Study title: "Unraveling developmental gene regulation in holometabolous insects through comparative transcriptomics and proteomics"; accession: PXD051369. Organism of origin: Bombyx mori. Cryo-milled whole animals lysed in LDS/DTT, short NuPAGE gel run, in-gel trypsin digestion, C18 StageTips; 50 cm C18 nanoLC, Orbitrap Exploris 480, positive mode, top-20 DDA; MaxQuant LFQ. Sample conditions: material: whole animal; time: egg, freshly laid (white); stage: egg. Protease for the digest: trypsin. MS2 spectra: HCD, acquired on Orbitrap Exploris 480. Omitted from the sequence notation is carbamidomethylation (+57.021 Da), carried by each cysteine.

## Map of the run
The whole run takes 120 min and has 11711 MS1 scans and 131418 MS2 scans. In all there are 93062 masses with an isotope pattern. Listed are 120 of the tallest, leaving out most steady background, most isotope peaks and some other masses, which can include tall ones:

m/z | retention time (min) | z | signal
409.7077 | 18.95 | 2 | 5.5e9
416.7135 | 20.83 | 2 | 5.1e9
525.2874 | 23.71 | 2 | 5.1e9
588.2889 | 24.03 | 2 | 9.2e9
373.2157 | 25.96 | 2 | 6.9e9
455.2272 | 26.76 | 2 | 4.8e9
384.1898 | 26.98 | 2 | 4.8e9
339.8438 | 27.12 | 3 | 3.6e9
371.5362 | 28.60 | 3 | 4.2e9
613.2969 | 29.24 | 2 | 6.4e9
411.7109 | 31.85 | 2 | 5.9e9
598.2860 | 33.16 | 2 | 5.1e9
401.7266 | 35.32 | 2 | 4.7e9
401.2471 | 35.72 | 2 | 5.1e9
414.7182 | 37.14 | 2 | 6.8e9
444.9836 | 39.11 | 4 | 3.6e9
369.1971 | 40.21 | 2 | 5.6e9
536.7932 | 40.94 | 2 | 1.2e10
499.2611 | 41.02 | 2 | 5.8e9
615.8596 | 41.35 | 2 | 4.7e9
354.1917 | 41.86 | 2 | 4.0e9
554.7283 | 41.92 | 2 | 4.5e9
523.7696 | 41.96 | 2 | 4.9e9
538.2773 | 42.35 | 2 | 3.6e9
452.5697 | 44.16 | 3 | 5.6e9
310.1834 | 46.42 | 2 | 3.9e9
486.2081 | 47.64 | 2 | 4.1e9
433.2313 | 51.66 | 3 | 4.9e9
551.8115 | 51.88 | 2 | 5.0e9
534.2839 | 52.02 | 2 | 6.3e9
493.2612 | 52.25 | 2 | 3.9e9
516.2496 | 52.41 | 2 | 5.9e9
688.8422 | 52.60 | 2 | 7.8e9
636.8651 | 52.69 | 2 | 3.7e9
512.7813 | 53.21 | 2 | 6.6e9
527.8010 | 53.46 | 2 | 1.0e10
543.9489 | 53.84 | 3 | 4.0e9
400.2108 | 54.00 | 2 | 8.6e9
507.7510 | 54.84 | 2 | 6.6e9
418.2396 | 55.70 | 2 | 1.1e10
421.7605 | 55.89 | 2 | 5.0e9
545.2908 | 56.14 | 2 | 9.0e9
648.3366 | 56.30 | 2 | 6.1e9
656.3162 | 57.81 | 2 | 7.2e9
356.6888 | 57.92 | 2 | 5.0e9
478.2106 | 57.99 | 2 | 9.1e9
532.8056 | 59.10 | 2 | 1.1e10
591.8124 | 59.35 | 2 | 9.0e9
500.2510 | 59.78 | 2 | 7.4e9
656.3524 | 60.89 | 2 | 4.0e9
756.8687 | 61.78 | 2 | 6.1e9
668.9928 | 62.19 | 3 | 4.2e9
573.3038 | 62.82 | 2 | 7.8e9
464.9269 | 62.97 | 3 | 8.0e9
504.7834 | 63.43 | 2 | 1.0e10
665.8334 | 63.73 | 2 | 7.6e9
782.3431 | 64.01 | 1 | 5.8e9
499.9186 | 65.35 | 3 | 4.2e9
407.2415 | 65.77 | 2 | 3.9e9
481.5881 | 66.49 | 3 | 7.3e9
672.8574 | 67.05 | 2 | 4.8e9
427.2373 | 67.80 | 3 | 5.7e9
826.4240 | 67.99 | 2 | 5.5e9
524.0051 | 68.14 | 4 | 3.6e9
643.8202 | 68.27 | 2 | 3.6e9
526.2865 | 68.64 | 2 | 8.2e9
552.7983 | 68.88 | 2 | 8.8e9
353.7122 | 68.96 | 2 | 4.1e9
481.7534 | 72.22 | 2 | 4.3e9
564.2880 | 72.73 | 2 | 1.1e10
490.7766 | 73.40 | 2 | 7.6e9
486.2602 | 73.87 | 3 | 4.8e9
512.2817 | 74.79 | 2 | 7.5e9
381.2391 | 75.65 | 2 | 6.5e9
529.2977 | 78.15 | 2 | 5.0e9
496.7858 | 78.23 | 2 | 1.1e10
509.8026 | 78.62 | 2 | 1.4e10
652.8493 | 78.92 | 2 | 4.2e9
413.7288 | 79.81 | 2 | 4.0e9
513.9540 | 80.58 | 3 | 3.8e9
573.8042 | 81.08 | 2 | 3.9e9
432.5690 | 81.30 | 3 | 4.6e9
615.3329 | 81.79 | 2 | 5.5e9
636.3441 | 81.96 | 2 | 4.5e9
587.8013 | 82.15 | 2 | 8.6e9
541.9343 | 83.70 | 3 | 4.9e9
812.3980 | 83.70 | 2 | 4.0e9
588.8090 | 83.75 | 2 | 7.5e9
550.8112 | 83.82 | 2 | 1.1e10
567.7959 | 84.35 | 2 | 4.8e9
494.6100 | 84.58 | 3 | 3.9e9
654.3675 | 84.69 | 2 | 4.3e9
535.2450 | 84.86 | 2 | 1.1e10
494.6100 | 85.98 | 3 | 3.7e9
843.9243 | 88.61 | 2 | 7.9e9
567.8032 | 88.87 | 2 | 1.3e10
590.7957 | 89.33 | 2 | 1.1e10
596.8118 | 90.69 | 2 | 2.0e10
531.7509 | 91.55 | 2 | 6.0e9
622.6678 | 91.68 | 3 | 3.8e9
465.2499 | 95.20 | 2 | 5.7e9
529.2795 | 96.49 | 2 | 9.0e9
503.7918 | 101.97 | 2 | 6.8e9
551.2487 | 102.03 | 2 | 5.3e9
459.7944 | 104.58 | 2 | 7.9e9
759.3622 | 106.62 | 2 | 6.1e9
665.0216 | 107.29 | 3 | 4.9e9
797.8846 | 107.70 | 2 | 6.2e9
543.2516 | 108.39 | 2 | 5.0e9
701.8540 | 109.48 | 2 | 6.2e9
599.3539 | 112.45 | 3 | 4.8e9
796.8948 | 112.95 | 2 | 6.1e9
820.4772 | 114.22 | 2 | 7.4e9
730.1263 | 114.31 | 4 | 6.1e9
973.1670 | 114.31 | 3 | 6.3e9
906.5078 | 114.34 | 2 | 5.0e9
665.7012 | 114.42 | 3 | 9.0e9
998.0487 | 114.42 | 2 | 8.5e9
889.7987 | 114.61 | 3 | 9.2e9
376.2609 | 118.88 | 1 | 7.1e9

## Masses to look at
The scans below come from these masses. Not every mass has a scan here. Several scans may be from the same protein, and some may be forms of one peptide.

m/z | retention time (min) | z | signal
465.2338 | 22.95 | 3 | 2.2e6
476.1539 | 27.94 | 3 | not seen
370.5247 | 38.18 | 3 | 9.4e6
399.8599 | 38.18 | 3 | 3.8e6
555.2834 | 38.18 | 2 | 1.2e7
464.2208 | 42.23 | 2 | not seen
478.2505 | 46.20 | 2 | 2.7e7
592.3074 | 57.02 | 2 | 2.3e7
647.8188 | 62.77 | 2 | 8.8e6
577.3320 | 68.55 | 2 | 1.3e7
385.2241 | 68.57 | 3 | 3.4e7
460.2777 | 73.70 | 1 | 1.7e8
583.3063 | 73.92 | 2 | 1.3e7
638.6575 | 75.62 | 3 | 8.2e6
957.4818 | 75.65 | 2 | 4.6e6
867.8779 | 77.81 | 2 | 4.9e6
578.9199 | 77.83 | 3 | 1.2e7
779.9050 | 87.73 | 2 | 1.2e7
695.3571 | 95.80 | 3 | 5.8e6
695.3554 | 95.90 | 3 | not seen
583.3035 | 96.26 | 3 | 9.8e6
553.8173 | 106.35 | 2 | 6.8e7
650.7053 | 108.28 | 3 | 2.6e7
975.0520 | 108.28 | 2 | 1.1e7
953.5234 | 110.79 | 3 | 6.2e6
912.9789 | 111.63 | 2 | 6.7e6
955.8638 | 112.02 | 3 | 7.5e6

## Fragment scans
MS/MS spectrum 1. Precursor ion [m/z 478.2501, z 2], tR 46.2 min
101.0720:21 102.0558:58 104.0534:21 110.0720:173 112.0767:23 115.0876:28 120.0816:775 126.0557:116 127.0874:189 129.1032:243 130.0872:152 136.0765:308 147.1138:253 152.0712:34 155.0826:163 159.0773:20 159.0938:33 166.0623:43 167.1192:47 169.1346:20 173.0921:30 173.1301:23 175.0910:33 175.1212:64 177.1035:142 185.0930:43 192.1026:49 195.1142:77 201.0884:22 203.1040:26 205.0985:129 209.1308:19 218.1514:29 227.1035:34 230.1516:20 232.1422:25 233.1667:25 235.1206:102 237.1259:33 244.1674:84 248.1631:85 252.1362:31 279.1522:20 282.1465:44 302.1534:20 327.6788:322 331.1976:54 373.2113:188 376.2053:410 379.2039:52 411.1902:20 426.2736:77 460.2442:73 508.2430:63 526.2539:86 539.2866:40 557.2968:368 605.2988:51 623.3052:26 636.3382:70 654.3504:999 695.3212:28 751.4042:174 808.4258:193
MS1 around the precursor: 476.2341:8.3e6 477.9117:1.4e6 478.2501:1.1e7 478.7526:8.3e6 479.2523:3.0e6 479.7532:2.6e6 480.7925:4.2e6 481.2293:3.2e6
Labelled peaks: immonium E = 102.0558, immonium F = 120.0816, int GP-CO = 127.0874, y(1)-H2O = 129.1032, y(1)-NH3 = 130.0872, y(1) = 147.1138, int GP = 155.0826, int PP-CO = 167.1192, a(2) = 177.1035, int PS = 185.0930, int PP = 195.1142, b(2) = 205.0985, int PE = 227.1035, int GPP = 252.1362, y(5)(2+) = 279.1522, int PPS = 282.1465, b(3) = 302.1534, y(6)(2+) = 327.6788, y(3) = 373.2113, y(7)(2+) = 376.2053, int PSPE = 411.1902, y(4) = 460.2442, int PPSPE = 508.2430, y(5)-H2O = 539.2866, y(5) = 557.2968, int PPPSPE = 605.2988, y(6)-H2O = 636.3382, y(6) = 654.3504, y(7) = 751.4042, y(8) = 808.4258
Proposed peptide: FGPPPSPEK
Certainty: 0.99
Other contenders: none in contention

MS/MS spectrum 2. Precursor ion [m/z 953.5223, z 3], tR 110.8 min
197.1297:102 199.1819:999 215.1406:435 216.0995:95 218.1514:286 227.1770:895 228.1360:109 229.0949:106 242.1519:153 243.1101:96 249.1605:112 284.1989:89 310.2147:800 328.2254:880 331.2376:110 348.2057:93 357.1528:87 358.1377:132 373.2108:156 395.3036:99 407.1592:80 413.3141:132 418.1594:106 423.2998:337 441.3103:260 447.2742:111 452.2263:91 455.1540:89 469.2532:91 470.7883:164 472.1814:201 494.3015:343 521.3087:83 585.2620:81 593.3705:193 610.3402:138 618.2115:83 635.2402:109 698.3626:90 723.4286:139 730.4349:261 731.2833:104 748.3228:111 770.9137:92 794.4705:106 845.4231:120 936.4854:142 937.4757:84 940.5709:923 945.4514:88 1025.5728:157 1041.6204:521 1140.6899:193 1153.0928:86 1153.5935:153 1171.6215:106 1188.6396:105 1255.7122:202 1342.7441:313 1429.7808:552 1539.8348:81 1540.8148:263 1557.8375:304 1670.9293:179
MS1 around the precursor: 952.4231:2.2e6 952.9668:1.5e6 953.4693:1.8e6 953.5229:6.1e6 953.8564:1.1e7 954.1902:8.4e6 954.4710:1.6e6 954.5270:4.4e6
Labelled peaks: int LT-H2O = 197.1297, a(2) = 199.1819, int LT = 215.1406, int QS = 216.0995, y(2) = 218.1514, b(2) = 227.1770, int LN = 228.1360, int NN = 229.0949, int IQ = 242.1519, int NQ = 243.1101, b(3)-H2O = 310.2147, b(3) = 328.2254, y(3) = 331.2376, int PLH = 348.2057, int NNQ = 357.1528, int NQD = 358.1377, int QDY = 407.1592, a(4) = 413.3141, int QSSD = 418.1594, b(4)-H2O = 423.2998, b(4) = 441.3103, int PLHV = 447.2742, y(8)(2+) = 470.7883, int NNQD = 472.1814, y(4) = 494.3015, y(9)(2+) = 521.3087, y(5) = 593.3705, int PLHVY = 610.3402, int PLHVYI = 723.4286, y(6) = 730.4349, y(14)-NH3(2+) = 770.9137, y(8) = 940.5709, b(9) = 1025.5728, y(9) = 1041.6204, y(10) = 1140.6899, y(20)(2+) = 1153.0928, y(20)(2+) M+1 = 1153.5935, b(10)-NH3 = 1171.6215, b(10) = 1188.6396, y(11) = 1255.7122, y(12) = 1342.7441, b(12) = 1429.7808, y(14)-H2O = 1539.8348, y(14)-NH3 = 1540.8148, y(14) = 1557.8375, y(15) = 1670.9293
Proposed peptide: LLTLLNNQDYIQSSDVTPLHVYIAK
Certainty: 0.99
Other contenders: none in contention

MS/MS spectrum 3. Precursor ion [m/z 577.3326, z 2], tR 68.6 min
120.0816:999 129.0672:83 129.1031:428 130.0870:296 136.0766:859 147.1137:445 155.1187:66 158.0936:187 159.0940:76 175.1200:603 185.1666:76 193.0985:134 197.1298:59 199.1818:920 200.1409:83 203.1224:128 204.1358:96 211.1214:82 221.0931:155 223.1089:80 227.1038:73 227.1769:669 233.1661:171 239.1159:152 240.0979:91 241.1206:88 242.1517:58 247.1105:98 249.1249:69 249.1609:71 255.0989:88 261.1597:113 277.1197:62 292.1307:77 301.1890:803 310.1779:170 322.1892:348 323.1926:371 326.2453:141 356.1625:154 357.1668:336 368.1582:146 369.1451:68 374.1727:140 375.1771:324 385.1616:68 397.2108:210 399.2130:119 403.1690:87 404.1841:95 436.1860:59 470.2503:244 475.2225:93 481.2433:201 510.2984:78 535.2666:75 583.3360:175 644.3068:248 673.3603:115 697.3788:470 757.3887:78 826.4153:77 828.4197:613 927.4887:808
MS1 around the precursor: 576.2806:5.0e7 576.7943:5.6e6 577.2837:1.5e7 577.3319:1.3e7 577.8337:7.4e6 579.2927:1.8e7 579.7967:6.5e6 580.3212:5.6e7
Labelled peaks: y(1)-NH3 = 158.0936, y(1) = 175.1200, a(2) = 199.1818, b(2) = 227.1769, b(3) = 326.2453, y(3) = 399.2130, y(4) = 470.2503, y(5) = 583.3360, y(6) = 697.3788, y(7) = 828.4197, y(8) = 927.4887
Proposed peptide: LIVMNLASHR
Certainty: 0.99
Other contenders: none in contention

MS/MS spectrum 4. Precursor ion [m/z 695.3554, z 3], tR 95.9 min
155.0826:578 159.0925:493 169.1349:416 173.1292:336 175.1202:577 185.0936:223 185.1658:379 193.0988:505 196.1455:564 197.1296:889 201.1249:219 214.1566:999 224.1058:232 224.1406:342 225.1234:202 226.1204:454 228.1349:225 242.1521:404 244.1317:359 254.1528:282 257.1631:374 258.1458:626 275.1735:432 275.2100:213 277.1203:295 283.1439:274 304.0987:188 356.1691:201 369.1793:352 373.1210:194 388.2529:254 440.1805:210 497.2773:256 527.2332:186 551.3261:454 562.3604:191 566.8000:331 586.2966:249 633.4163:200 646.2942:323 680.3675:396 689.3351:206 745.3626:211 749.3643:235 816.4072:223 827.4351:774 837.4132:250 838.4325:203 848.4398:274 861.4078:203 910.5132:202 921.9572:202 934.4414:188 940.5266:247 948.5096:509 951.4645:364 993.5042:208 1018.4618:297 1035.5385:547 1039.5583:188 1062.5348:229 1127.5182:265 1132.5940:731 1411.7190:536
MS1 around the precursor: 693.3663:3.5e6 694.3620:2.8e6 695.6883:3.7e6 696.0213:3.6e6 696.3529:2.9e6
Labelled peaks: a(2) = 214.1566, b(2)-H2O = 224.1406, b(2)-NH3 = 225.1234, b(2) = 242.1521, y(2)-H2O = 257.1631, y(2)-NH3 = 258.1458, y(2) = 275.1735, int MGD = 304.0987, b(3)-NH3 = 356.1691, b(5)-H2O = 527.2332, y(4) = 551.3261, y(5) = 680.3675, y(6) = 827.4351, y(16)(2+) = 921.9572, y(7) = 940.5266, b(11)-NH3 = 1127.5182, y(12) = 1411.7190
Proposed peptide: QLMGDKPGTSEIFEYIQK
Certainty: 0.90
Other contenders: none in contention

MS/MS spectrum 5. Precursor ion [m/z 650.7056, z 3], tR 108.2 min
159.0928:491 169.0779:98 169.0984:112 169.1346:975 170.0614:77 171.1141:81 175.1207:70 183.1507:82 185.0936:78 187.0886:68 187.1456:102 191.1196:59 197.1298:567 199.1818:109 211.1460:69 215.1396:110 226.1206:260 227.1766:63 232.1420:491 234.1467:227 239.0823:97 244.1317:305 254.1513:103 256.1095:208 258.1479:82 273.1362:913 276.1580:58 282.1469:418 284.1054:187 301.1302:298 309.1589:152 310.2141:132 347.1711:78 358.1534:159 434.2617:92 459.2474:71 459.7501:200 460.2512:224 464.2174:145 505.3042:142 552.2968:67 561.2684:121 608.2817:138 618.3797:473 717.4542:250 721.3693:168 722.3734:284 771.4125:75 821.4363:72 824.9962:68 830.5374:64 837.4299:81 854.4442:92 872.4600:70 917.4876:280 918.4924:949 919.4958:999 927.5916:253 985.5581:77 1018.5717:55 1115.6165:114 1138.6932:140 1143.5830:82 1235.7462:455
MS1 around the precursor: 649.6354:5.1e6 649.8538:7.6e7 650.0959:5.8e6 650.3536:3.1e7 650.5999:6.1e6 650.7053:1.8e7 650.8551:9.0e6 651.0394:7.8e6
Labelled peaks: immonium W = 159.0928, y(2) = 234.1467, a(2) = 273.1362, b(2)-NH3 = 284.1054, b(2) = 301.1302, int PPN = 309.1589, int PLV = 310.2141, b(3) = 358.1534, y(4) = 434.2617, y(5) = 505.3042, y(6) = 618.3797, y(7) = 717.4542, y(16)(2+) = 824.9962, y(8) = 830.5374, y(9) = 927.5916, y(11) = 1138.6932, y(12) = 1235.7462
Proposed peptide: NWGIDKPPNPLVLASLSK via the M+1 peak
Certainty: 0.99
Other contenders: none in contention

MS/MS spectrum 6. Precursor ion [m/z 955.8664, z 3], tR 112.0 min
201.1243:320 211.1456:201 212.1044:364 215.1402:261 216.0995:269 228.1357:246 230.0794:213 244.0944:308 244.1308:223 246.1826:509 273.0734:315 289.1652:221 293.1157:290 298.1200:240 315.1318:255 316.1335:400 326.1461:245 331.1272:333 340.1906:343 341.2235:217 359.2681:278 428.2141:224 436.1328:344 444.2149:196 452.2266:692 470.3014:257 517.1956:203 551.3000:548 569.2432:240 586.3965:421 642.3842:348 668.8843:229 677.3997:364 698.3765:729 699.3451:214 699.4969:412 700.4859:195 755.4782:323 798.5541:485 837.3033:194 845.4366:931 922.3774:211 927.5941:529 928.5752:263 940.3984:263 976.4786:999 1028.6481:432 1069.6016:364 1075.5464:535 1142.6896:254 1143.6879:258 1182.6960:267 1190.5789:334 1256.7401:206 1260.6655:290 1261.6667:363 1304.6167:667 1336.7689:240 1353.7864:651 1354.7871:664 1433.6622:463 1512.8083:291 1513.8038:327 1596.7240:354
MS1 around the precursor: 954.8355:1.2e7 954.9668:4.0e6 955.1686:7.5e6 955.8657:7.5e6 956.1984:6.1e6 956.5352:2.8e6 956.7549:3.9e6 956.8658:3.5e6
Labelled peaks: a(2) = 201.1243, y(2) = 246.1826, int NEA = 315.1318, int TND = 331.1272, b(3)-NH3 = 340.1906, int INL = 341.2235, y(3) = 359.2681, int LTND = 444.2149, b(4) = 470.3014, y(5) = 586.3965, b(6) = 642.3842, y(12)-NH3(2+) = 668.8843, y(12)(2+) = 677.3997, y(6) = 699.4969, b(7) = 755.4782, y(7) = 798.5541, y(8) = 927.5941, y(9) = 1028.6481, b(10) = 1069.6016, b(20)-NH3(2+) = 1075.5464, y(10) = 1142.6896, y(10) M+1 = 1143.6879, b(11) = 1182.6960, y(11) = 1256.7401, y(12)-NH3 = 1336.7689, y(12) = 1353.7864, y(12) M+1 = 1354.7871, b(14) = 1512.8083, b(14) M+1 = 1513.8038
Proposed peptide: IDKLTALNEALTNDPNNTEVINLIVK
Certainty: 0.99
Other contenders: none in contention

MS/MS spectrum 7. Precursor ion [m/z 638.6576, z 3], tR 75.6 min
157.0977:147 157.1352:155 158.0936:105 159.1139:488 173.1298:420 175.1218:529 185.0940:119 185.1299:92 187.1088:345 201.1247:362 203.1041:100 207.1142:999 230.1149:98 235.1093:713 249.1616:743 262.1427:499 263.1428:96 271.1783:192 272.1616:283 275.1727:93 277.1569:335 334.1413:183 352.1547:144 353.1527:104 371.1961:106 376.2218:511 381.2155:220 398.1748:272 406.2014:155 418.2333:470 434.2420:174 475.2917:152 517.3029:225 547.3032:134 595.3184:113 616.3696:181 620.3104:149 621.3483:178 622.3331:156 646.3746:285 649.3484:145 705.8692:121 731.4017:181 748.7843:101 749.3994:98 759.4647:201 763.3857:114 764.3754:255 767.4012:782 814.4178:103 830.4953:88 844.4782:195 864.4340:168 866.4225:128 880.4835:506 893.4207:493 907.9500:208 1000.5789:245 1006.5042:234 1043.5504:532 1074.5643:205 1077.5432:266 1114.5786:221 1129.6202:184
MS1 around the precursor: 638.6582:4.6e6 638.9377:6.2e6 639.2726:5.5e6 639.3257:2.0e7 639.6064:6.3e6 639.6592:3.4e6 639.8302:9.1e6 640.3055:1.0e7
Labelled peaks: a(2) = 159.1139, b(2) = 187.1088, y(2) = 262.1427, b(4)-H2O = 371.1961, y(4) = 418.2333, y(5) = 517.3029, y(6) = 616.3696, y(14)(2+) = 705.8692, y(7) = 731.4017, y(15)(2+) = 763.3857, y(8) = 844.4782, y(17)(2+) = 864.4340, y(18)(2+) = 907.9500, y(10) = 1000.5789, y(11) = 1129.6202
Proposed peptide: VSTTDGSHEGVLDVVGVDK
Certainty: 0.99
Other contenders: none in contention
Apparently also in the isolation window: YAYIEYVTQK (2+, m/z 639.33): b(2) = 235.1093, y(2) = 275.1727, y(3) = 376.2218, b(3) = 398.1748, y(4) = 475.2917, y(6) = 767.4012, y(7) = 880.4835, y(8) = 1043.5504

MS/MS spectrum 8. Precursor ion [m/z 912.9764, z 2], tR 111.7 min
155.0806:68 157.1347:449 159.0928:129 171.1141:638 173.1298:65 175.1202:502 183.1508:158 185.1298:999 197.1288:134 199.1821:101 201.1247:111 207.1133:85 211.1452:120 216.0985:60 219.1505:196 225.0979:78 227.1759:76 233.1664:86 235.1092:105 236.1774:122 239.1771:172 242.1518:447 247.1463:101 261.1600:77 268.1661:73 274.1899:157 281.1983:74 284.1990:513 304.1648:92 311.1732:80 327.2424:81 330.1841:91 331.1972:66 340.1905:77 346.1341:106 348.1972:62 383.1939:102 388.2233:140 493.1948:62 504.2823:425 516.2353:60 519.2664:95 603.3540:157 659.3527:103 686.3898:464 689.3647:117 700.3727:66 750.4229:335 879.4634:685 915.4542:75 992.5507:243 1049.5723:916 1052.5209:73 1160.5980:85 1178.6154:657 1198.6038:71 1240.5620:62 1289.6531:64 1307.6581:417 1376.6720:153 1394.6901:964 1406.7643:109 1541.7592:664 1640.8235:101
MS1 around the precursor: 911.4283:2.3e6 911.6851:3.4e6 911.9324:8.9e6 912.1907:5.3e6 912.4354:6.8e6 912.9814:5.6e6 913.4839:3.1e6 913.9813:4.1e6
Labelled peaks: a(2) = 157.1347, int SI-CO = 173.1298, y(1) = 175.1202, b(2) = 185.1298, int SI = 201.1247, int FS-CO = 207.1133, int VF-CO = 219.1505, int FS = 235.1092, int VF = 247.1463, b(3) = 284.1990, y(2) = 304.1648, int FSEE = 493.1948, y(4) = 504.2823, y(5) = 603.3540, y(6) = 750.4229, y(7) = 879.4634, y(8) = 992.5507, y(9) = 1049.5723, y(10)-H2O = 1160.5980, y(10) = 1178.6154, y(11)-H2O = 1289.6531, y(11) = 1307.6581, y(12)-H2O = 1376.6720, y(12) = 1394.6901, y(13) = 1541.7592, y(14) = 1640.8235
Proposed peptide: LAVFSEEGIEFVSIER
Certainty: 0.99
Other contenders: none in contention
Apparently also in the isolation window: VAAIQSIFISHPTGEM[Oxidation]MQAMAEMTHNDPSVEVR (4+, m/z 911.69): b(2) = 171.1141, b(3) = 242.1518, y(2) = 274.1899, y(6) = 686.3898, y(8) = 915.4542, y(9) = 1052.5209

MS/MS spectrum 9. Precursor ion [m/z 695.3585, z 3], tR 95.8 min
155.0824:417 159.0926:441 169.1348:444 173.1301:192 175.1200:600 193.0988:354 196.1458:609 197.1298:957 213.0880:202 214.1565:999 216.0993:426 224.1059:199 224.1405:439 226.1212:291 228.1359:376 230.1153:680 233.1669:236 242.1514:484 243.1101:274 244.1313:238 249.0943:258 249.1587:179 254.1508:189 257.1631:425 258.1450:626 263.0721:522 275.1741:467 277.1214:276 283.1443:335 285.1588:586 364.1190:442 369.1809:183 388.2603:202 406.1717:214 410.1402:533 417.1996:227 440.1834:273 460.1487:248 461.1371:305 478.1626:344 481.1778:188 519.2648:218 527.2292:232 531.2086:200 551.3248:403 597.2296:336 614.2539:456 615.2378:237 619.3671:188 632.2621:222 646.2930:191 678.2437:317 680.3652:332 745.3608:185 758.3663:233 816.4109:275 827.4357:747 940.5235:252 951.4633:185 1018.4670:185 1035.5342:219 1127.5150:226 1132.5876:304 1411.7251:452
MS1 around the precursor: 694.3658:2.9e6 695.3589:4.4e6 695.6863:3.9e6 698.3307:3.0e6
Same precursor as scan 4 and at about the same time. The peaks in common include that scan's b(2), y(2), y(4), y(5), y(6), y(7) and y(12).
Labelled peaks: a(2) = 214.1565, b(2)-H2O = 224.1405, b(2) = 242.1514, y(2)-H2O = 257.1631, y(2)-NH3 = 258.1450, y(2) = 275.1741, y(3) = 388.2603, int FEY = 440.1834, b(5)-H2O = 527.2292, y(4) = 551.3248, y(5) = 680.3652, b(14)-H2O(2+) = 758.3663, y(6) = 827.4357, y(7) = 940.5235, b(11)-NH3 = 1127.5150, y(12) = 1411.7251
Proposed peptide: QLMGDKPGTSEIFEYIQK
Certainty: 0.90
Other contenders: none in contention

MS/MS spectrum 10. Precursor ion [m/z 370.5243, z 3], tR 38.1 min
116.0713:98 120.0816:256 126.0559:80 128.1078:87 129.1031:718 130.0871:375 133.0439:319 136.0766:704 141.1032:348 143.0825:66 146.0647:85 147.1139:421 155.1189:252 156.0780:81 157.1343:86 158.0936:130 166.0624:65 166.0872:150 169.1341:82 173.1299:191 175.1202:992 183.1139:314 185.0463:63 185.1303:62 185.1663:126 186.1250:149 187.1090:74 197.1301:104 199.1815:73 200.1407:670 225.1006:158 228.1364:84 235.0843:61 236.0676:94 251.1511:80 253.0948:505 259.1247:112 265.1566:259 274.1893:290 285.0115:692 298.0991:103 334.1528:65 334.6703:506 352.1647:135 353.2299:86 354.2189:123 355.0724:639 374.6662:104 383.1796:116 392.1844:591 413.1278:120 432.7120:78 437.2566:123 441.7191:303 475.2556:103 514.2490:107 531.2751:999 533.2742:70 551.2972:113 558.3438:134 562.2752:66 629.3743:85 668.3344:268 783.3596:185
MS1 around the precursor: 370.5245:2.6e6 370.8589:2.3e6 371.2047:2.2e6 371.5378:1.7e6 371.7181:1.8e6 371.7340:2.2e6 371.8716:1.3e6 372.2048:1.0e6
Labelled peaks: immonium C(cam) = 133.0439, y(1)-NH3 = 158.0936, y(1) = 175.1202, y(3)(2+) = 186.1250, a(2) = 200.1407, b(2) = 228.1364, y(2) = 274.1893, y(5)(2+) = 334.6703, int VDH = 352.1647, y(3)-H2O = 353.2299, y(3)-NH3 = 354.2189, y(6)-H2O(2+) = 383.1796, y(6)(2+) = 392.1844, int DHC = 413.1278, y(7)-H2O(2+) = 432.7120, y(7)(2+) = 441.7191, y(4)-NH3 = 514.2490, y(4) = 531.2751, y(5) = 668.3344, y(6) = 783.3596
Proposed peptide: NLVDHCPVR
Certainty: 0.99
Other contenders: none in contention

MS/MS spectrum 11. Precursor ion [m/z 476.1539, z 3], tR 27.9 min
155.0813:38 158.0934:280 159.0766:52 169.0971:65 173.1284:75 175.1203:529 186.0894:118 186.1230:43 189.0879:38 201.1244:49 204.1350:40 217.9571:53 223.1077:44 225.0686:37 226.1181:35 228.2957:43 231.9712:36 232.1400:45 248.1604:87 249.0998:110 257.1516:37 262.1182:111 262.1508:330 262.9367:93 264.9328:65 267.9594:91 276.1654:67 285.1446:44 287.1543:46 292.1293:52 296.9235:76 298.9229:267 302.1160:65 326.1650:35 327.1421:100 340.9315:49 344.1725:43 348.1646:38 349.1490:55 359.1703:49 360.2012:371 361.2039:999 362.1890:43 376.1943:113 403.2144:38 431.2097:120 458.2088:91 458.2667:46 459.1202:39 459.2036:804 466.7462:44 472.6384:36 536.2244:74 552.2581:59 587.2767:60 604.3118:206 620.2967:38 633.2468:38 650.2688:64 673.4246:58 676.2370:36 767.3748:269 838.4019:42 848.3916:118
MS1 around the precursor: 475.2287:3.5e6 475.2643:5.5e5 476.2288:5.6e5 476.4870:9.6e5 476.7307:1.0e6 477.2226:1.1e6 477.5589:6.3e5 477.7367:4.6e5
Labelled peaks: no assignments
Proposed peptide: unassigned

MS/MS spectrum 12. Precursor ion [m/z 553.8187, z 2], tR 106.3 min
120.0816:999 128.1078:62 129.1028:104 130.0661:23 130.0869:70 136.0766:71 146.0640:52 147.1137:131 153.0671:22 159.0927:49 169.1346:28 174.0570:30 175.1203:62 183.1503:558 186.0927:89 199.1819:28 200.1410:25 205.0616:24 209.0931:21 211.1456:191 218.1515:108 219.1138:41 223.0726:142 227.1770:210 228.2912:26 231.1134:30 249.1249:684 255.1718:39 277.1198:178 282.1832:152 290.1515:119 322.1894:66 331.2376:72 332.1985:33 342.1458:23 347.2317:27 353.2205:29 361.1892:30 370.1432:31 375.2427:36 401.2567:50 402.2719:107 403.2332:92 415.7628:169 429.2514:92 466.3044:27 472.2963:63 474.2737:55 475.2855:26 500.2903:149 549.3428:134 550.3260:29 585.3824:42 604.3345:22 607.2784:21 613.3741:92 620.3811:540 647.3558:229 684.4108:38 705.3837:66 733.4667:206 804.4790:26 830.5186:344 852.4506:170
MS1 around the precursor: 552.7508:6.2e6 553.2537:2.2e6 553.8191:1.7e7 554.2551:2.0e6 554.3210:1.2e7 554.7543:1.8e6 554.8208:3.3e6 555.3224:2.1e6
Labelled peaks: immonium F = 120.0816, y(1)-H2O = 129.1028, y(1)-NH3 = 130.0869, y(1) = 147.1137, int PI-CO = 183.1503, y(2)-H2O = 200.1410, int PI = 211.1456, y(2) = 218.1515, int AF = 219.1138, a(2) = 249.1249, b(2) = 277.1198, int PIA = 282.1832, int AFA = 290.1515, y(3) = 331.2376, int IAF = 332.1985, y(4) = 402.2719, int IAFA = 403.2332, y(8)(2+) = 415.7628, int PIAF = 429.2514, int PIAFA = 500.2903, y(5) = 549.3428, int PIAFAL = 613.3741, y(6) = 620.3811, y(7) = 733.4667, y(8) = 830.5186
Proposed peptide: FEPIAFALAK
Certainty: 0.99
Other contenders: none in contention

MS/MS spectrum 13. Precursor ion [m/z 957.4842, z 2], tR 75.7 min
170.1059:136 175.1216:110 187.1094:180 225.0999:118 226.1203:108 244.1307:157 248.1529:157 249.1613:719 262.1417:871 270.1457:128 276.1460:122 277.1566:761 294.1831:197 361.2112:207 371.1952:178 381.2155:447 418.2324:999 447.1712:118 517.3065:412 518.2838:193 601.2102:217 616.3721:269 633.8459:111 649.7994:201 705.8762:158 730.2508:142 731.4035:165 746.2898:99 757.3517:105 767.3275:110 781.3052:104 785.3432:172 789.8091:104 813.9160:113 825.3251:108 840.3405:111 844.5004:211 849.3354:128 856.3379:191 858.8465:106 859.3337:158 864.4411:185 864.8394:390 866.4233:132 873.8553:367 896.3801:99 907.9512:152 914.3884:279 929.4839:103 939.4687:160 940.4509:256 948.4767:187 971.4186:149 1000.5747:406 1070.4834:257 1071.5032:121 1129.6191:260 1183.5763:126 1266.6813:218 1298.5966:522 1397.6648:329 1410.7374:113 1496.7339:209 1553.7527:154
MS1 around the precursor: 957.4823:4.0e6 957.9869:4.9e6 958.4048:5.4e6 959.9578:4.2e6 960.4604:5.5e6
The same neutral mass as scan 7, at another charge and at about the same time. Shared peaks include scan 7's y(5), y(6), y(7), y(10), y(11), y(14)(2+), y(17)(2+) and y(18)(2+).
Labelled peaks: b(2) = 187.1094, int SH = 225.0999, y(2)-H2O = 244.1307, y(2) = 262.1417, b(3)-H2O = 270.1457, y(3) = 361.2112, b(4)-H2O = 371.1952, y(4) = 418.2324, y(5) = 517.3065, y(6) = 616.3721, y(12)(2+) = 633.8459, b(13)(2+) = 649.7994, y(14)(2+) = 705.8762, y(7) = 731.4035, a(8) = 757.3517, b(8) = 785.3432, y(16)(2+) = 813.9160, y(17)(2+) = 864.4411, b(9)-H2O = 896.3801, y(18)(2+) = 907.9512, b(9) = 914.3884, prec-H2O(2+) = 948.4767, b(10) = 971.4186, y(10) = 1000.5747, b(11) = 1070.4834, y(11) = 1129.6191, b(12) = 1183.5763, y(12) = 1266.6813, b(13) = 1298.5966, b(14) = 1397.6648, y(14) = 1410.7374, b(15) = 1496.7339, b(16) = 1553.7527
Proposed peptide: VSTTDGSHEGVLDVVGVDK
Certainty: 0.99
Other contenders: none in contention

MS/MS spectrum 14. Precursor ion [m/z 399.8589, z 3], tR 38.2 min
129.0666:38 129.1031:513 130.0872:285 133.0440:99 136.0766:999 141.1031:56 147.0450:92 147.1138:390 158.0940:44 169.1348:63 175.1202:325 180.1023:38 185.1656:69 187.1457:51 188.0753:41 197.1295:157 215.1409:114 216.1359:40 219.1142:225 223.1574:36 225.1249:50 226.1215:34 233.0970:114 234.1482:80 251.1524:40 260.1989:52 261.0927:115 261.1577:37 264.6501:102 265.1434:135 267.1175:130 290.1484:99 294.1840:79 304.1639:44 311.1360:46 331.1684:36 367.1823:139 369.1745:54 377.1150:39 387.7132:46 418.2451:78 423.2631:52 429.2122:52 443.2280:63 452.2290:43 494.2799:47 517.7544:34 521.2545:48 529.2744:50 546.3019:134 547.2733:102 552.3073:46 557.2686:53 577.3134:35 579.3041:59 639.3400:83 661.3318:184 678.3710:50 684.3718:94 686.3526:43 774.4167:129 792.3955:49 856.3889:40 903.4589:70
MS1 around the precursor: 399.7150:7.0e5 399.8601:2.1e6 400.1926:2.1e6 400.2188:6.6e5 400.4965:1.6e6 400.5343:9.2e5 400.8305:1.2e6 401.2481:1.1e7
Labelled peaks: immonium Y = 136.0766, y(1)-NH3 = 158.0940, y(1) = 175.1202, y(4)-H2O(2+) = 264.6501, y(4)-NH3(2+) = 265.1434, a(2) = 267.1175, y(2) = 290.1484, y(5)(2+) = 331.1684, y(6)(2+) = 387.7132, y(3) = 418.2451, y(7)-H2O(2+) = 443.2280, y(7)(2+) = 452.2290, y(8)(2+) = 517.7544, y(4)-NH3 = 529.2744, y(4) = 546.3019, y(5) = 661.3318, y(6) = 774.4167, y(7) = 903.4589
Proposed peptide: YMELDQKDR
Certainty: 0.99
Other contenders: none in contention

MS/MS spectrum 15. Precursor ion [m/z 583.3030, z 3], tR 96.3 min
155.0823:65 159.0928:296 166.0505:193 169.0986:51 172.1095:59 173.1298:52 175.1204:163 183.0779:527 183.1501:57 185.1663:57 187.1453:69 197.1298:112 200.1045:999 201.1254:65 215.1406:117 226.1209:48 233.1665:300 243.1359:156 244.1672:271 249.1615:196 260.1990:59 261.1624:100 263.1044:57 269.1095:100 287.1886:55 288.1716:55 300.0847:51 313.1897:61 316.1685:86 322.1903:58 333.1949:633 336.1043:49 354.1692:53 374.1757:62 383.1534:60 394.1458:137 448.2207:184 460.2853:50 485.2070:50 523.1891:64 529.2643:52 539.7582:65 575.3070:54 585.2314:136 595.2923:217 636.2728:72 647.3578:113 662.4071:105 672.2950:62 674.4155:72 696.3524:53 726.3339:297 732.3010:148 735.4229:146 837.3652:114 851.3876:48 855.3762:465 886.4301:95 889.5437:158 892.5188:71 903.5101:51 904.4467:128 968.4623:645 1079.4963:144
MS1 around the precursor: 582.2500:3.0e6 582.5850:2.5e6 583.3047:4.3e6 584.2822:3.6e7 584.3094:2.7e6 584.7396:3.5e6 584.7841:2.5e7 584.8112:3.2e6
Labelled peaks: y(2) = 244.1672, b(2) = 269.1095, b(3) = 383.1534, b(5) = 585.2314, b(6) = 732.3010
Proposed peptide: MHNMAFLSGTSTLIPK
Certainty: 0.90
Other contenders: none in contention
Apparently also in the isolation window: AQIEMFDWK (2+, m/z 584.28): b(2) = 200.1045, b(3) = 313.1897, y(2) = 333.1949, y(3) = 448.2207, y(4) = 595.2923, y(5) = 726.3339, y(6) = 855.3762, y(7) = 968.4623

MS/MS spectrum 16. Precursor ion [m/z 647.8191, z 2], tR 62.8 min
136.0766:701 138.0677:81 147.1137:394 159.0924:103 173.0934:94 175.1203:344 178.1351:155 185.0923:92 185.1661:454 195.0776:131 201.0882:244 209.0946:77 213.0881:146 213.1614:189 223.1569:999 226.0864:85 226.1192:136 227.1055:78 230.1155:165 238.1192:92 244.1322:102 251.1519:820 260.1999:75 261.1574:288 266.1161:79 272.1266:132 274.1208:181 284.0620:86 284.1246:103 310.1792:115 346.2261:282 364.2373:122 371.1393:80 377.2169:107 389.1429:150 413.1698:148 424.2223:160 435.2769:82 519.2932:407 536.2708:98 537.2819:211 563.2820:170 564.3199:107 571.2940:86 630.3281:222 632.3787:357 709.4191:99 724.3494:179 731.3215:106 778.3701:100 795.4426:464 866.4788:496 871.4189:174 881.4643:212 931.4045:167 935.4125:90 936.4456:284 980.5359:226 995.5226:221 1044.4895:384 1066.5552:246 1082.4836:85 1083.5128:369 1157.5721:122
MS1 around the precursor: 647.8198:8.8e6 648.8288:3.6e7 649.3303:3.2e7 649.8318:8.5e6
Labelled peaks: immonium Y = 136.0766, y(1) = 147.1137, a(2) = 223.1569, y(2)-NH3 = 244.1322, b(2) = 251.1519, y(2) = 261.1574, b(3)-H2O = 346.2261, b(3) = 364.2373, y(3) = 424.2223, b(4) = 435.2769, b(5) = 564.3199, y(4) = 571.2940, b(6) = 724.3494, y(5) = 731.3215, b(7) = 871.4189, y(7) = 931.4045, y(8) = 1044.4895, y(9) = 1157.5721
Proposed peptide: HLLAECFYNK
Certainty: 0.99
Other contenders: none in contention
Apparently also in the isolation window: VIFGTNTADTTR (2+, m/z 648.34): y(1) = 175.1203, b(2) = 213.1614, y(3) = 377.2169, y(5) = 563.2820, y(7) = 778.3701, y(9) = 936.4456, y(10) = 1083.5128

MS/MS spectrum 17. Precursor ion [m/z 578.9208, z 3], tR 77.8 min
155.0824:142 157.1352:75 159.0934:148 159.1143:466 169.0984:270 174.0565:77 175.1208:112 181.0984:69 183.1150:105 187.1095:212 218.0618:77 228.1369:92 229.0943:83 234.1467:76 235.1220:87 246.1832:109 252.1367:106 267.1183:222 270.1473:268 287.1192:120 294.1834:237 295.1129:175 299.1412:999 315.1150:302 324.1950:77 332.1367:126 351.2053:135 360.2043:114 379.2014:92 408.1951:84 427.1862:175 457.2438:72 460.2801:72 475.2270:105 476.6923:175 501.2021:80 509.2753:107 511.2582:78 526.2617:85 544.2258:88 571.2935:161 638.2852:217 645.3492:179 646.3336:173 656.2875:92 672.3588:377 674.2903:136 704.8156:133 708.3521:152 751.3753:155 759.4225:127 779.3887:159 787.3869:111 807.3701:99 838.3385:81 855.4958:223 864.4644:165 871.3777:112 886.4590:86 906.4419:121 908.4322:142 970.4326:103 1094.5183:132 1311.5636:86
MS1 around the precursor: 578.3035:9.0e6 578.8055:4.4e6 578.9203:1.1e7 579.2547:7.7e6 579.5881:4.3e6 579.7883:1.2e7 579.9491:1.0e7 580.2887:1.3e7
Labelled peaks: immonium W = 159.0934, y(2) = 294.1834, a(2) = 299.1412, int PGC = 315.1150, y(3) = 457.2438, y(4) = 571.2935, y(10)(2+) = 656.2875, y(11)(2+) = 704.8156, y(5) = 708.3521, y(6) = 779.3887, y(7) = 908.4322, y(8) = 1094.5183, y(10) = 1311.5636
Proposed peptide: YYPGCWEAHNYFK
Certainty: 0.99
Other contenders: none in contention

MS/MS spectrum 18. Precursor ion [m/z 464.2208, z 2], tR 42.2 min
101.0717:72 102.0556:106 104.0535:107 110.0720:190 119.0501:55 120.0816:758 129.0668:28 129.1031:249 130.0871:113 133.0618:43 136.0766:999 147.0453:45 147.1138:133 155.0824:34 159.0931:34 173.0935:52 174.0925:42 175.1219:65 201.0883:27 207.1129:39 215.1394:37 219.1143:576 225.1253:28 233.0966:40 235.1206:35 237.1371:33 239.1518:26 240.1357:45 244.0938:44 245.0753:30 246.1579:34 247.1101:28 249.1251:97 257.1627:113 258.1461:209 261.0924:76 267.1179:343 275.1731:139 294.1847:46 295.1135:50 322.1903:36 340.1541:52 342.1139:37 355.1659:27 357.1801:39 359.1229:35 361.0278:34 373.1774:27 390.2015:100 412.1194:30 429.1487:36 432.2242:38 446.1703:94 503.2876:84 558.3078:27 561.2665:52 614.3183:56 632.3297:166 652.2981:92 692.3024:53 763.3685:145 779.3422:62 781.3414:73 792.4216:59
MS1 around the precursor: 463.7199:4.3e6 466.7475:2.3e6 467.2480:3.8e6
Labelled peaks: immonium Q = 101.0717, immonium E = 102.0556, immonium M = 104.0535, y(1)-H2O = 129.1031, y(1)-NH3 = 130.0871, immonium Y = 136.0766, y(1) = 147.1138, int ME-CO = 233.0966, int DQ = 244.0938, y(2)-H2O = 257.1627, y(2)-NH3 = 258.1461, int ME = 261.0924, a(2) = 267.1179, y(2) = 275.1731, b(2) = 295.1135, int LDQ = 357.1801, y(3)-NH3 = 373.1774, y(3) = 390.2015, y(4) = 503.2876, y(5)-H2O = 614.3183, y(5) = 632.3297, y(6) = 763.3685
Proposed peptide: YMELDQK via the M+1 peak
Certainty: 0.99
Other contenders: none in contention

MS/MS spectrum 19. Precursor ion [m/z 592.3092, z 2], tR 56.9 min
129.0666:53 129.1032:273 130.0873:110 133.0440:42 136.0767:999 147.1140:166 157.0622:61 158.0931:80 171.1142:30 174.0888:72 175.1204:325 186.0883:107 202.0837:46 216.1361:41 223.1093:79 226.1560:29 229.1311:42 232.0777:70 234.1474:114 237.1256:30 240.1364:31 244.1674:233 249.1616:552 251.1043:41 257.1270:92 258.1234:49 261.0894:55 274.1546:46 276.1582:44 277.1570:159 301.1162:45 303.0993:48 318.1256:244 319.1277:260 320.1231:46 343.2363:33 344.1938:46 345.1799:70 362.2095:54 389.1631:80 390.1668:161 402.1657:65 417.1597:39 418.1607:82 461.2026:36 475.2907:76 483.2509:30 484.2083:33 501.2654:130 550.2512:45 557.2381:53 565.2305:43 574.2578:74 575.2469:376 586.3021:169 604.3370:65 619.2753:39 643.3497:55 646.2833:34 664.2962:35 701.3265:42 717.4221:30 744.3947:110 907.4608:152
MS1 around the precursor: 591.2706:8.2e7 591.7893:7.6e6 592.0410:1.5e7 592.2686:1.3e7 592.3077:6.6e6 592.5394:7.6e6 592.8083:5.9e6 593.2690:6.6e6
Labelled peaks: y(1)-H2O = 129.1032, y(1)-NH3 = 130.0873, immonium Y = 136.0767, y(1) = 147.1140, y(2)-H2O = 226.1560, y(2) = 244.1674, a(2) = 249.1616, b(2) = 277.1570, int GNE = 301.1162, y(3) = 343.2363, int TGNE = 402.1657, y(6) = 643.3497, y(7) = 744.3947, y(8) = 907.4608
Proposed peptide: YLYTGNEVPK
Certainty: 0.99
Other contenders: none in contention

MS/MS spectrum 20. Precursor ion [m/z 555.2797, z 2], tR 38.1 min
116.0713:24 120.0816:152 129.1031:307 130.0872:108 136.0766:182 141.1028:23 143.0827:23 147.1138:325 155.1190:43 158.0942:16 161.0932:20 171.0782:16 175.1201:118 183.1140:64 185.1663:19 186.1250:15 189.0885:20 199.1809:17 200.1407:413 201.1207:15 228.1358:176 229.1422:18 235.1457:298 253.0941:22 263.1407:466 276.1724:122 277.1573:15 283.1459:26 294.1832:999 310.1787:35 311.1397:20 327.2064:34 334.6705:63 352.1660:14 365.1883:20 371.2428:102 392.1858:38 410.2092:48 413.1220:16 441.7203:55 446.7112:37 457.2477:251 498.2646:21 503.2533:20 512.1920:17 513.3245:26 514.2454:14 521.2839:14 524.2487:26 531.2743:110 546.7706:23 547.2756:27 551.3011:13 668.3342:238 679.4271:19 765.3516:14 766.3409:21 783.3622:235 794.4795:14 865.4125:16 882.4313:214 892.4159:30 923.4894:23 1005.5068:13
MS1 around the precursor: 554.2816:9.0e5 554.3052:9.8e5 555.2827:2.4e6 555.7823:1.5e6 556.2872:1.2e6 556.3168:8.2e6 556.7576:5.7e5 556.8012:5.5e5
The same neutral mass as scan 10, in a different charge state and at about the same time. Shared peaks include scan 10's b(2), y(1), y(4), y(5), y(5)(2+), y(6), y(6)(2+) and y(7)(2+).
Labelled peaks: y(1)-NH3 = 158.0942, y(1) = 175.1201, a(2) = 200.1407, b(2) = 228.1358, b(3)-NH3 = 310.1787, b(3) = 327.2064, y(5)(2+) = 334.6705, int VDH = 352.1660, y(3) = 371.2428, y(6)(2+) = 392.1858, y(7)(2+) = 441.7203, y(8)(2+) = 498.2646, int VDHC = 512.1920, y(4)-NH3 = 514.2454, y(4) = 531.2743, prec-NH3(2+) = 546.7706, prec-NH3(2+) M+1 = 547.2756, y(5) = 668.3342, y(6)-H2O = 765.3516, y(6)-NH3 = 766.3409, y(6) = 783.3622, y(7)-NH3 = 865.4125, y(7) = 882.4313
Proposed peptide: NLVDHCPVR
Certainty: 0.90
Other contenders: none in contention

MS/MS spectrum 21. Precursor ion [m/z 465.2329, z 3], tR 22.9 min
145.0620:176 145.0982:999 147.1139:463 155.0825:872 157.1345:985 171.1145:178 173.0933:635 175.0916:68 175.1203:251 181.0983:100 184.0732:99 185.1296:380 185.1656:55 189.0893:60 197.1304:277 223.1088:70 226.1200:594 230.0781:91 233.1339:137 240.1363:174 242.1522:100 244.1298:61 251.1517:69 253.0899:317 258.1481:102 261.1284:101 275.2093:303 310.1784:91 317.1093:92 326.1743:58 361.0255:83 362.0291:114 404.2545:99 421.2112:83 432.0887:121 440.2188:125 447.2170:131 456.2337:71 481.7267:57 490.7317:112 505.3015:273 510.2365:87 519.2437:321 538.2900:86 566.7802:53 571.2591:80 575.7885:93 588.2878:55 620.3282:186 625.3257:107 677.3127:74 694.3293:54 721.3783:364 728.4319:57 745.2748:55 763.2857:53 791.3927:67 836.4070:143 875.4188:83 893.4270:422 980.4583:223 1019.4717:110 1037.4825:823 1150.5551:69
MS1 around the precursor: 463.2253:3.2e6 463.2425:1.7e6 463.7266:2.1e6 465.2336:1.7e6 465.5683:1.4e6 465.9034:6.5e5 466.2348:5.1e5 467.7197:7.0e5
Labelled peaks: int GS = 145.0620, a(2) = 145.0982, y(1) = 147.1139, b(2)-H2O = 155.0825, int AL-CO = 157.1345, int LG = 171.1145, b(2) = 173.0933, int AL = 185.1296, b(3)-H2O = 226.1200, int EK-H2O = 240.1363, int ALG = 242.1522, b(3) = 244.1298, int EK = 258.1481, y(2) = 275.2093, int GSGD = 317.1093, y(3) = 404.2545, y(8)(2+) = 447.2170, y(9)-H2O(2+) = 481.7267, y(9)(2+) = 490.7317, y(4) = 505.3015, y(10)-H2O(2+) = 510.2365, y(10)(2+) = 519.2437, y(11)-H2O(2+) = 566.7802, y(11)(2+) = 575.7885, y(5) = 620.3282, y(6) = 721.3783, y(7) = 836.4070, y(8)-H2O = 875.4188, y(8) = 893.4270, y(9) = 980.4583, y(10)-H2O = 1019.4717, y(10) = 1037.4825
Proposed peptide: ATALGSGDTDTEKK
Certainty: 0.99
Other contenders: none in contention

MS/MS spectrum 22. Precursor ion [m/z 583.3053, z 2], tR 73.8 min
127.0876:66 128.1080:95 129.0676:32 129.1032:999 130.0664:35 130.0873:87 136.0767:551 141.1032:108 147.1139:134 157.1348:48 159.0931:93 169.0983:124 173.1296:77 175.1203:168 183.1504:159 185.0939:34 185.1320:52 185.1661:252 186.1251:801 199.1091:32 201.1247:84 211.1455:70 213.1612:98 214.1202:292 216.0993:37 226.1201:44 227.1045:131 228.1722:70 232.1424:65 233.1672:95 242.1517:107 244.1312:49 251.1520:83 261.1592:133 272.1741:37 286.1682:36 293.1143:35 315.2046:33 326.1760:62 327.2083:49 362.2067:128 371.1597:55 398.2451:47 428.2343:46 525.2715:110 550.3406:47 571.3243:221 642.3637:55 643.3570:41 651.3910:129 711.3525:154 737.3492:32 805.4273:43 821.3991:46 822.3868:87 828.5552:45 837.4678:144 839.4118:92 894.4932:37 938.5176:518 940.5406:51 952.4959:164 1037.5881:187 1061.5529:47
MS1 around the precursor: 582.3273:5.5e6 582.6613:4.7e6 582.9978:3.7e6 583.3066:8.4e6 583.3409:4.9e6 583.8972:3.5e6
Labelled peaks: y(1)-H2O = 129.1032, y(1)-NH3 = 130.0873, immonium Y = 136.0767, y(1) = 147.1139, immonium W = 159.0931, a(2) = 186.1251, b(2) = 214.1202, y(2)-NH3 = 244.1312, y(2) = 261.1592, b(3) = 327.2083, y(3) = 362.2067, int IQW = 428.2343, y(4) = 525.2715, y(5) = 711.3525, y(6)-H2O = 821.3991, y(6)-NH3 = 822.3868, y(6) = 839.4118, y(7) = 952.4959
Proposed peptide: NVIQWYTNK
Certainty: 0.99
Other contenders: none in contention
Apparently also in the isolation window: KVTWTVLYR (2+, m/z 583.35): y(1) = 175.1203, b(2) = 228.1722, y(4) = 550.3406, y(5) = 651.3910, y(6) = 837.4678, y(7) = 938.5176, y(8) = 1037.5881

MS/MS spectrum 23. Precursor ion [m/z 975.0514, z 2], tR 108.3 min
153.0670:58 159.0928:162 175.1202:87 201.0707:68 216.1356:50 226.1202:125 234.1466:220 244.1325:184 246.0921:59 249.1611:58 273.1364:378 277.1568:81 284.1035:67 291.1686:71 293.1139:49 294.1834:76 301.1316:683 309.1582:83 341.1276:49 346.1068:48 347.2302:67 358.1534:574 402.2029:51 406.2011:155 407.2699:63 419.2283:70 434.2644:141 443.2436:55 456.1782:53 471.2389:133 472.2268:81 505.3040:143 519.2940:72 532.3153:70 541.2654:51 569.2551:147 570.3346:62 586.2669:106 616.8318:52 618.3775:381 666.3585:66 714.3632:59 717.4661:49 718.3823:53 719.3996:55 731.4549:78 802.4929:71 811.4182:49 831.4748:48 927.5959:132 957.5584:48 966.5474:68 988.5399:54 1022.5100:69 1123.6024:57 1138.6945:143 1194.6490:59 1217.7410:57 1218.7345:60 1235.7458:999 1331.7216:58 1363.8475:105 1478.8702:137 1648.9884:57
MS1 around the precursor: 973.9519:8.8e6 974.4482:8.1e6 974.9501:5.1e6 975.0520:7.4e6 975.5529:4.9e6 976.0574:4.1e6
Labelled peaks: immonium W = 159.0928, y(2)-H2O = 216.1356, y(2) = 234.1466, int DK = 244.1325, a(2) = 273.1364, b(2)-NH3 = 284.1035, b(2) = 301.1316, int PPN = 309.1582, b(3)-NH3 = 341.1276, y(3) = 347.2302, b(3) = 358.1534, y(4) = 434.2644, a(4) = 443.2436, b(4) = 471.2389, y(5) = 505.3040, int PPNPL = 519.2940, b(5) = 586.2669, b(11)(2+) = 616.8318, b(12)(2+) = 666.3585, b(6) = 714.3632, b(7) = 811.4182, y(9) = 927.5959, prec-NH3(2+) = 966.5474, b(9) = 1022.5100, y(11) = 1138.6945, y(12)-H2O = 1217.7410, y(12)-H2O M+1 = 1218.7345, y(12) = 1235.7458, b(12) = 1331.7216, y(13) = 1363.8475, y(14) = 1478.8702, y(16) = 1648.9884
Proposed peptide: NWGIDKPPNPLVLASLSK
Certainty: 0.99
Other contenders: none in contention

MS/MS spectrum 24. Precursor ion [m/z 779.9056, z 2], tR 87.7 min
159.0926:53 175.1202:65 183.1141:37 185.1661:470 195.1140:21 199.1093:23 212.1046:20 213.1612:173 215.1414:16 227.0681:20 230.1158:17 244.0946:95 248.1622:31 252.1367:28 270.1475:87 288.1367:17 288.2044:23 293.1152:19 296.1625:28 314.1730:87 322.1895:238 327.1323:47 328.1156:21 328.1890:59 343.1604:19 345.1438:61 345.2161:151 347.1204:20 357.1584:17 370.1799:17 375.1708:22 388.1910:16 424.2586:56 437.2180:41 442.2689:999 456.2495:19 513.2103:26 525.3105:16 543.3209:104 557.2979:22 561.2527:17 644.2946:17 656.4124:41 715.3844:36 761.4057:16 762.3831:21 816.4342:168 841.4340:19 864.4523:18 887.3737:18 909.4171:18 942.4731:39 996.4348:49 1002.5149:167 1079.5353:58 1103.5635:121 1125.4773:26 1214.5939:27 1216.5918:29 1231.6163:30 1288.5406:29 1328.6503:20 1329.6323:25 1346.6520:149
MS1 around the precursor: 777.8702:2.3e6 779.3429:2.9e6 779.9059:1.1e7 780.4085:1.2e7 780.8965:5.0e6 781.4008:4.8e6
Labelled peaks: immonium W = 159.0926, a(2) = 185.1661, int PP = 195.1140, int TP = 199.1093, int QT-H2O = 212.1046, b(2) = 213.1612, int LT = 215.1414, int QT = 230.1158, int DQ = 244.0946, y(2) = 248.1622, int TW = 288.1367, int TPP = 296.1625, int DQT-H2O = 327.1323, b(3) = 328.1890, int DQT = 345.1438, y(3) = 345.2161, int WC = 347.1204, int CLT = 375.1708, y(4)-H2O = 424.2586, y(4) = 442.2689, b(4) = 456.2495, y(5)-H2O = 525.3105, y(5) = 543.3209, b(5) = 557.2979, int TWCL = 561.2527, y(7) = 816.4342, y(8) = 1002.5149, y(9) = 1103.5635, b(10) = 1214.5939, y(10) = 1231.6163, y(11)-H2O = 1328.6503, y(11)-NH3 = 1329.6323, y(11) = 1346.6520
Proposed peptide: LVDQTWCLTPPTK
Certainty: 0.99
Other contenders: none in contention

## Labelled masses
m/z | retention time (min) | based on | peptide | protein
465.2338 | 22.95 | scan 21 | ATALGSGDTDTEKK | TROVE domain-containing protein (A0A8R1WIG7)
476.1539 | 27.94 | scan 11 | no label | -
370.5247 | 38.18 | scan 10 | NLVDHCPVR | TROVE domain-containing protein (A0A8R1WIG7)
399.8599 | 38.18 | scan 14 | YMELDQKDR | TROVE domain-containing protein (A0A8R1WIG7)
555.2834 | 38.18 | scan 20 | NLVDHCPVR | TROVE domain-containing protein (A0A8R1WIG7)
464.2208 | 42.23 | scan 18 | YMELDQK via the M+1 peak | TROVE domain-containing protein (A0A8R1WIG7)
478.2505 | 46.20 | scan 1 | FGPPPSPEK | TROVE domain-containing protein (A0A8R1WIG7)
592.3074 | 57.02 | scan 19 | YLYTGNEVPK | TROVE domain-containing protein (A0A8R1WIG7)
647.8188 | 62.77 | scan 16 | HLLAECFYNK | TROVE domain-containing protein (A0A8R1WIG7)
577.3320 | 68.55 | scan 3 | LIVMNLASHR | TROVE domain-containing protein (A0A8R1WIG7)
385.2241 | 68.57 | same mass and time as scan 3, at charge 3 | LIVMNLASHR | TROVE domain-containing protein (A0A8R1WIG7)
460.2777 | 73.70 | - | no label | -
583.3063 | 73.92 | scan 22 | NVIQWYTNK | TROVE domain-containing protein (A0A8R1WIG7)
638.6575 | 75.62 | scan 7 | VSTTDGSHEGVLDVVGVDK | TROVE domain-containing protein (A0A8R1WIG7)
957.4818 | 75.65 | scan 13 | VSTTDGSHEGVLDVVGVDK | TROVE domain-containing protein (A0A8R1WIG7)
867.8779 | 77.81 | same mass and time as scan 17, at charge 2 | YYPGCWEAHNYFK | TROVE domain-containing protein (A0A8R1WIG7)
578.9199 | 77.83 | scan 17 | YYPGCWEAHNYFK | TROVE domain-containing protein (A0A8R1WIG7)
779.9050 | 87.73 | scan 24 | LVDQTWCLTPPTK | TROVE domain-containing protein (A0A8R1WIG7)
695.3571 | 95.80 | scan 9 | QLMGDKPGTSEIFEYIQK | TROVE domain-containing protein (A0A8R1WIG7)
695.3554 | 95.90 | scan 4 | QLMGDKPGTSEIFEYIQK | TROVE domain-containing protein (A0A8R1WIG7)
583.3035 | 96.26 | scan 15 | MHNMAFLSGTSTLIPK | TROVE domain-containing protein (A0A8R1WIG7)
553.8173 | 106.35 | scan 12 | FEPIAFALAK | TROVE domain-containing protein (A0A8R1WIG7)
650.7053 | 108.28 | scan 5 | NWGIDKPPNPLVLASLSK via the M+1 peak | TROVE domain-containing protein (A0A8R1WIG7)
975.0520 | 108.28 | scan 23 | NWGIDKPPNPLVLASLSK | TROVE domain-containing protein (A0A8R1WIG7)
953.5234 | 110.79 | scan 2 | LLTLLNNQDYIQSSDVTPLHVYIAK | TROVE domain-containing protein (A0A8R1WIG7)
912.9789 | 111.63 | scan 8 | LAVFSEEGIEFVSIER | TROVE domain-containing protein (A0A8R1WIG7)
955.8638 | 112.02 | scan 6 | IDKLTALNEALTNDPNNTEVINLIVK | TROVE domain-containing protein (A0A8R1WIG7)

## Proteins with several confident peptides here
- Scans 1, 2, 3, 4, 5, 6, 7, 8, 9, 10, 12, 13, 14, 15, 16, 17, 18, 19, 20, 21, 22, 23 and 24: 19 peptides of TROVE domain-containing protein (A0A8R1WIG7). These scans cover residues 19-67, 77-86, 134-142, 196-213, 270-310, 362-392, 428-441, 445-454, 478-493, 542-550, 559-576 and 592-620 of its 635 residues.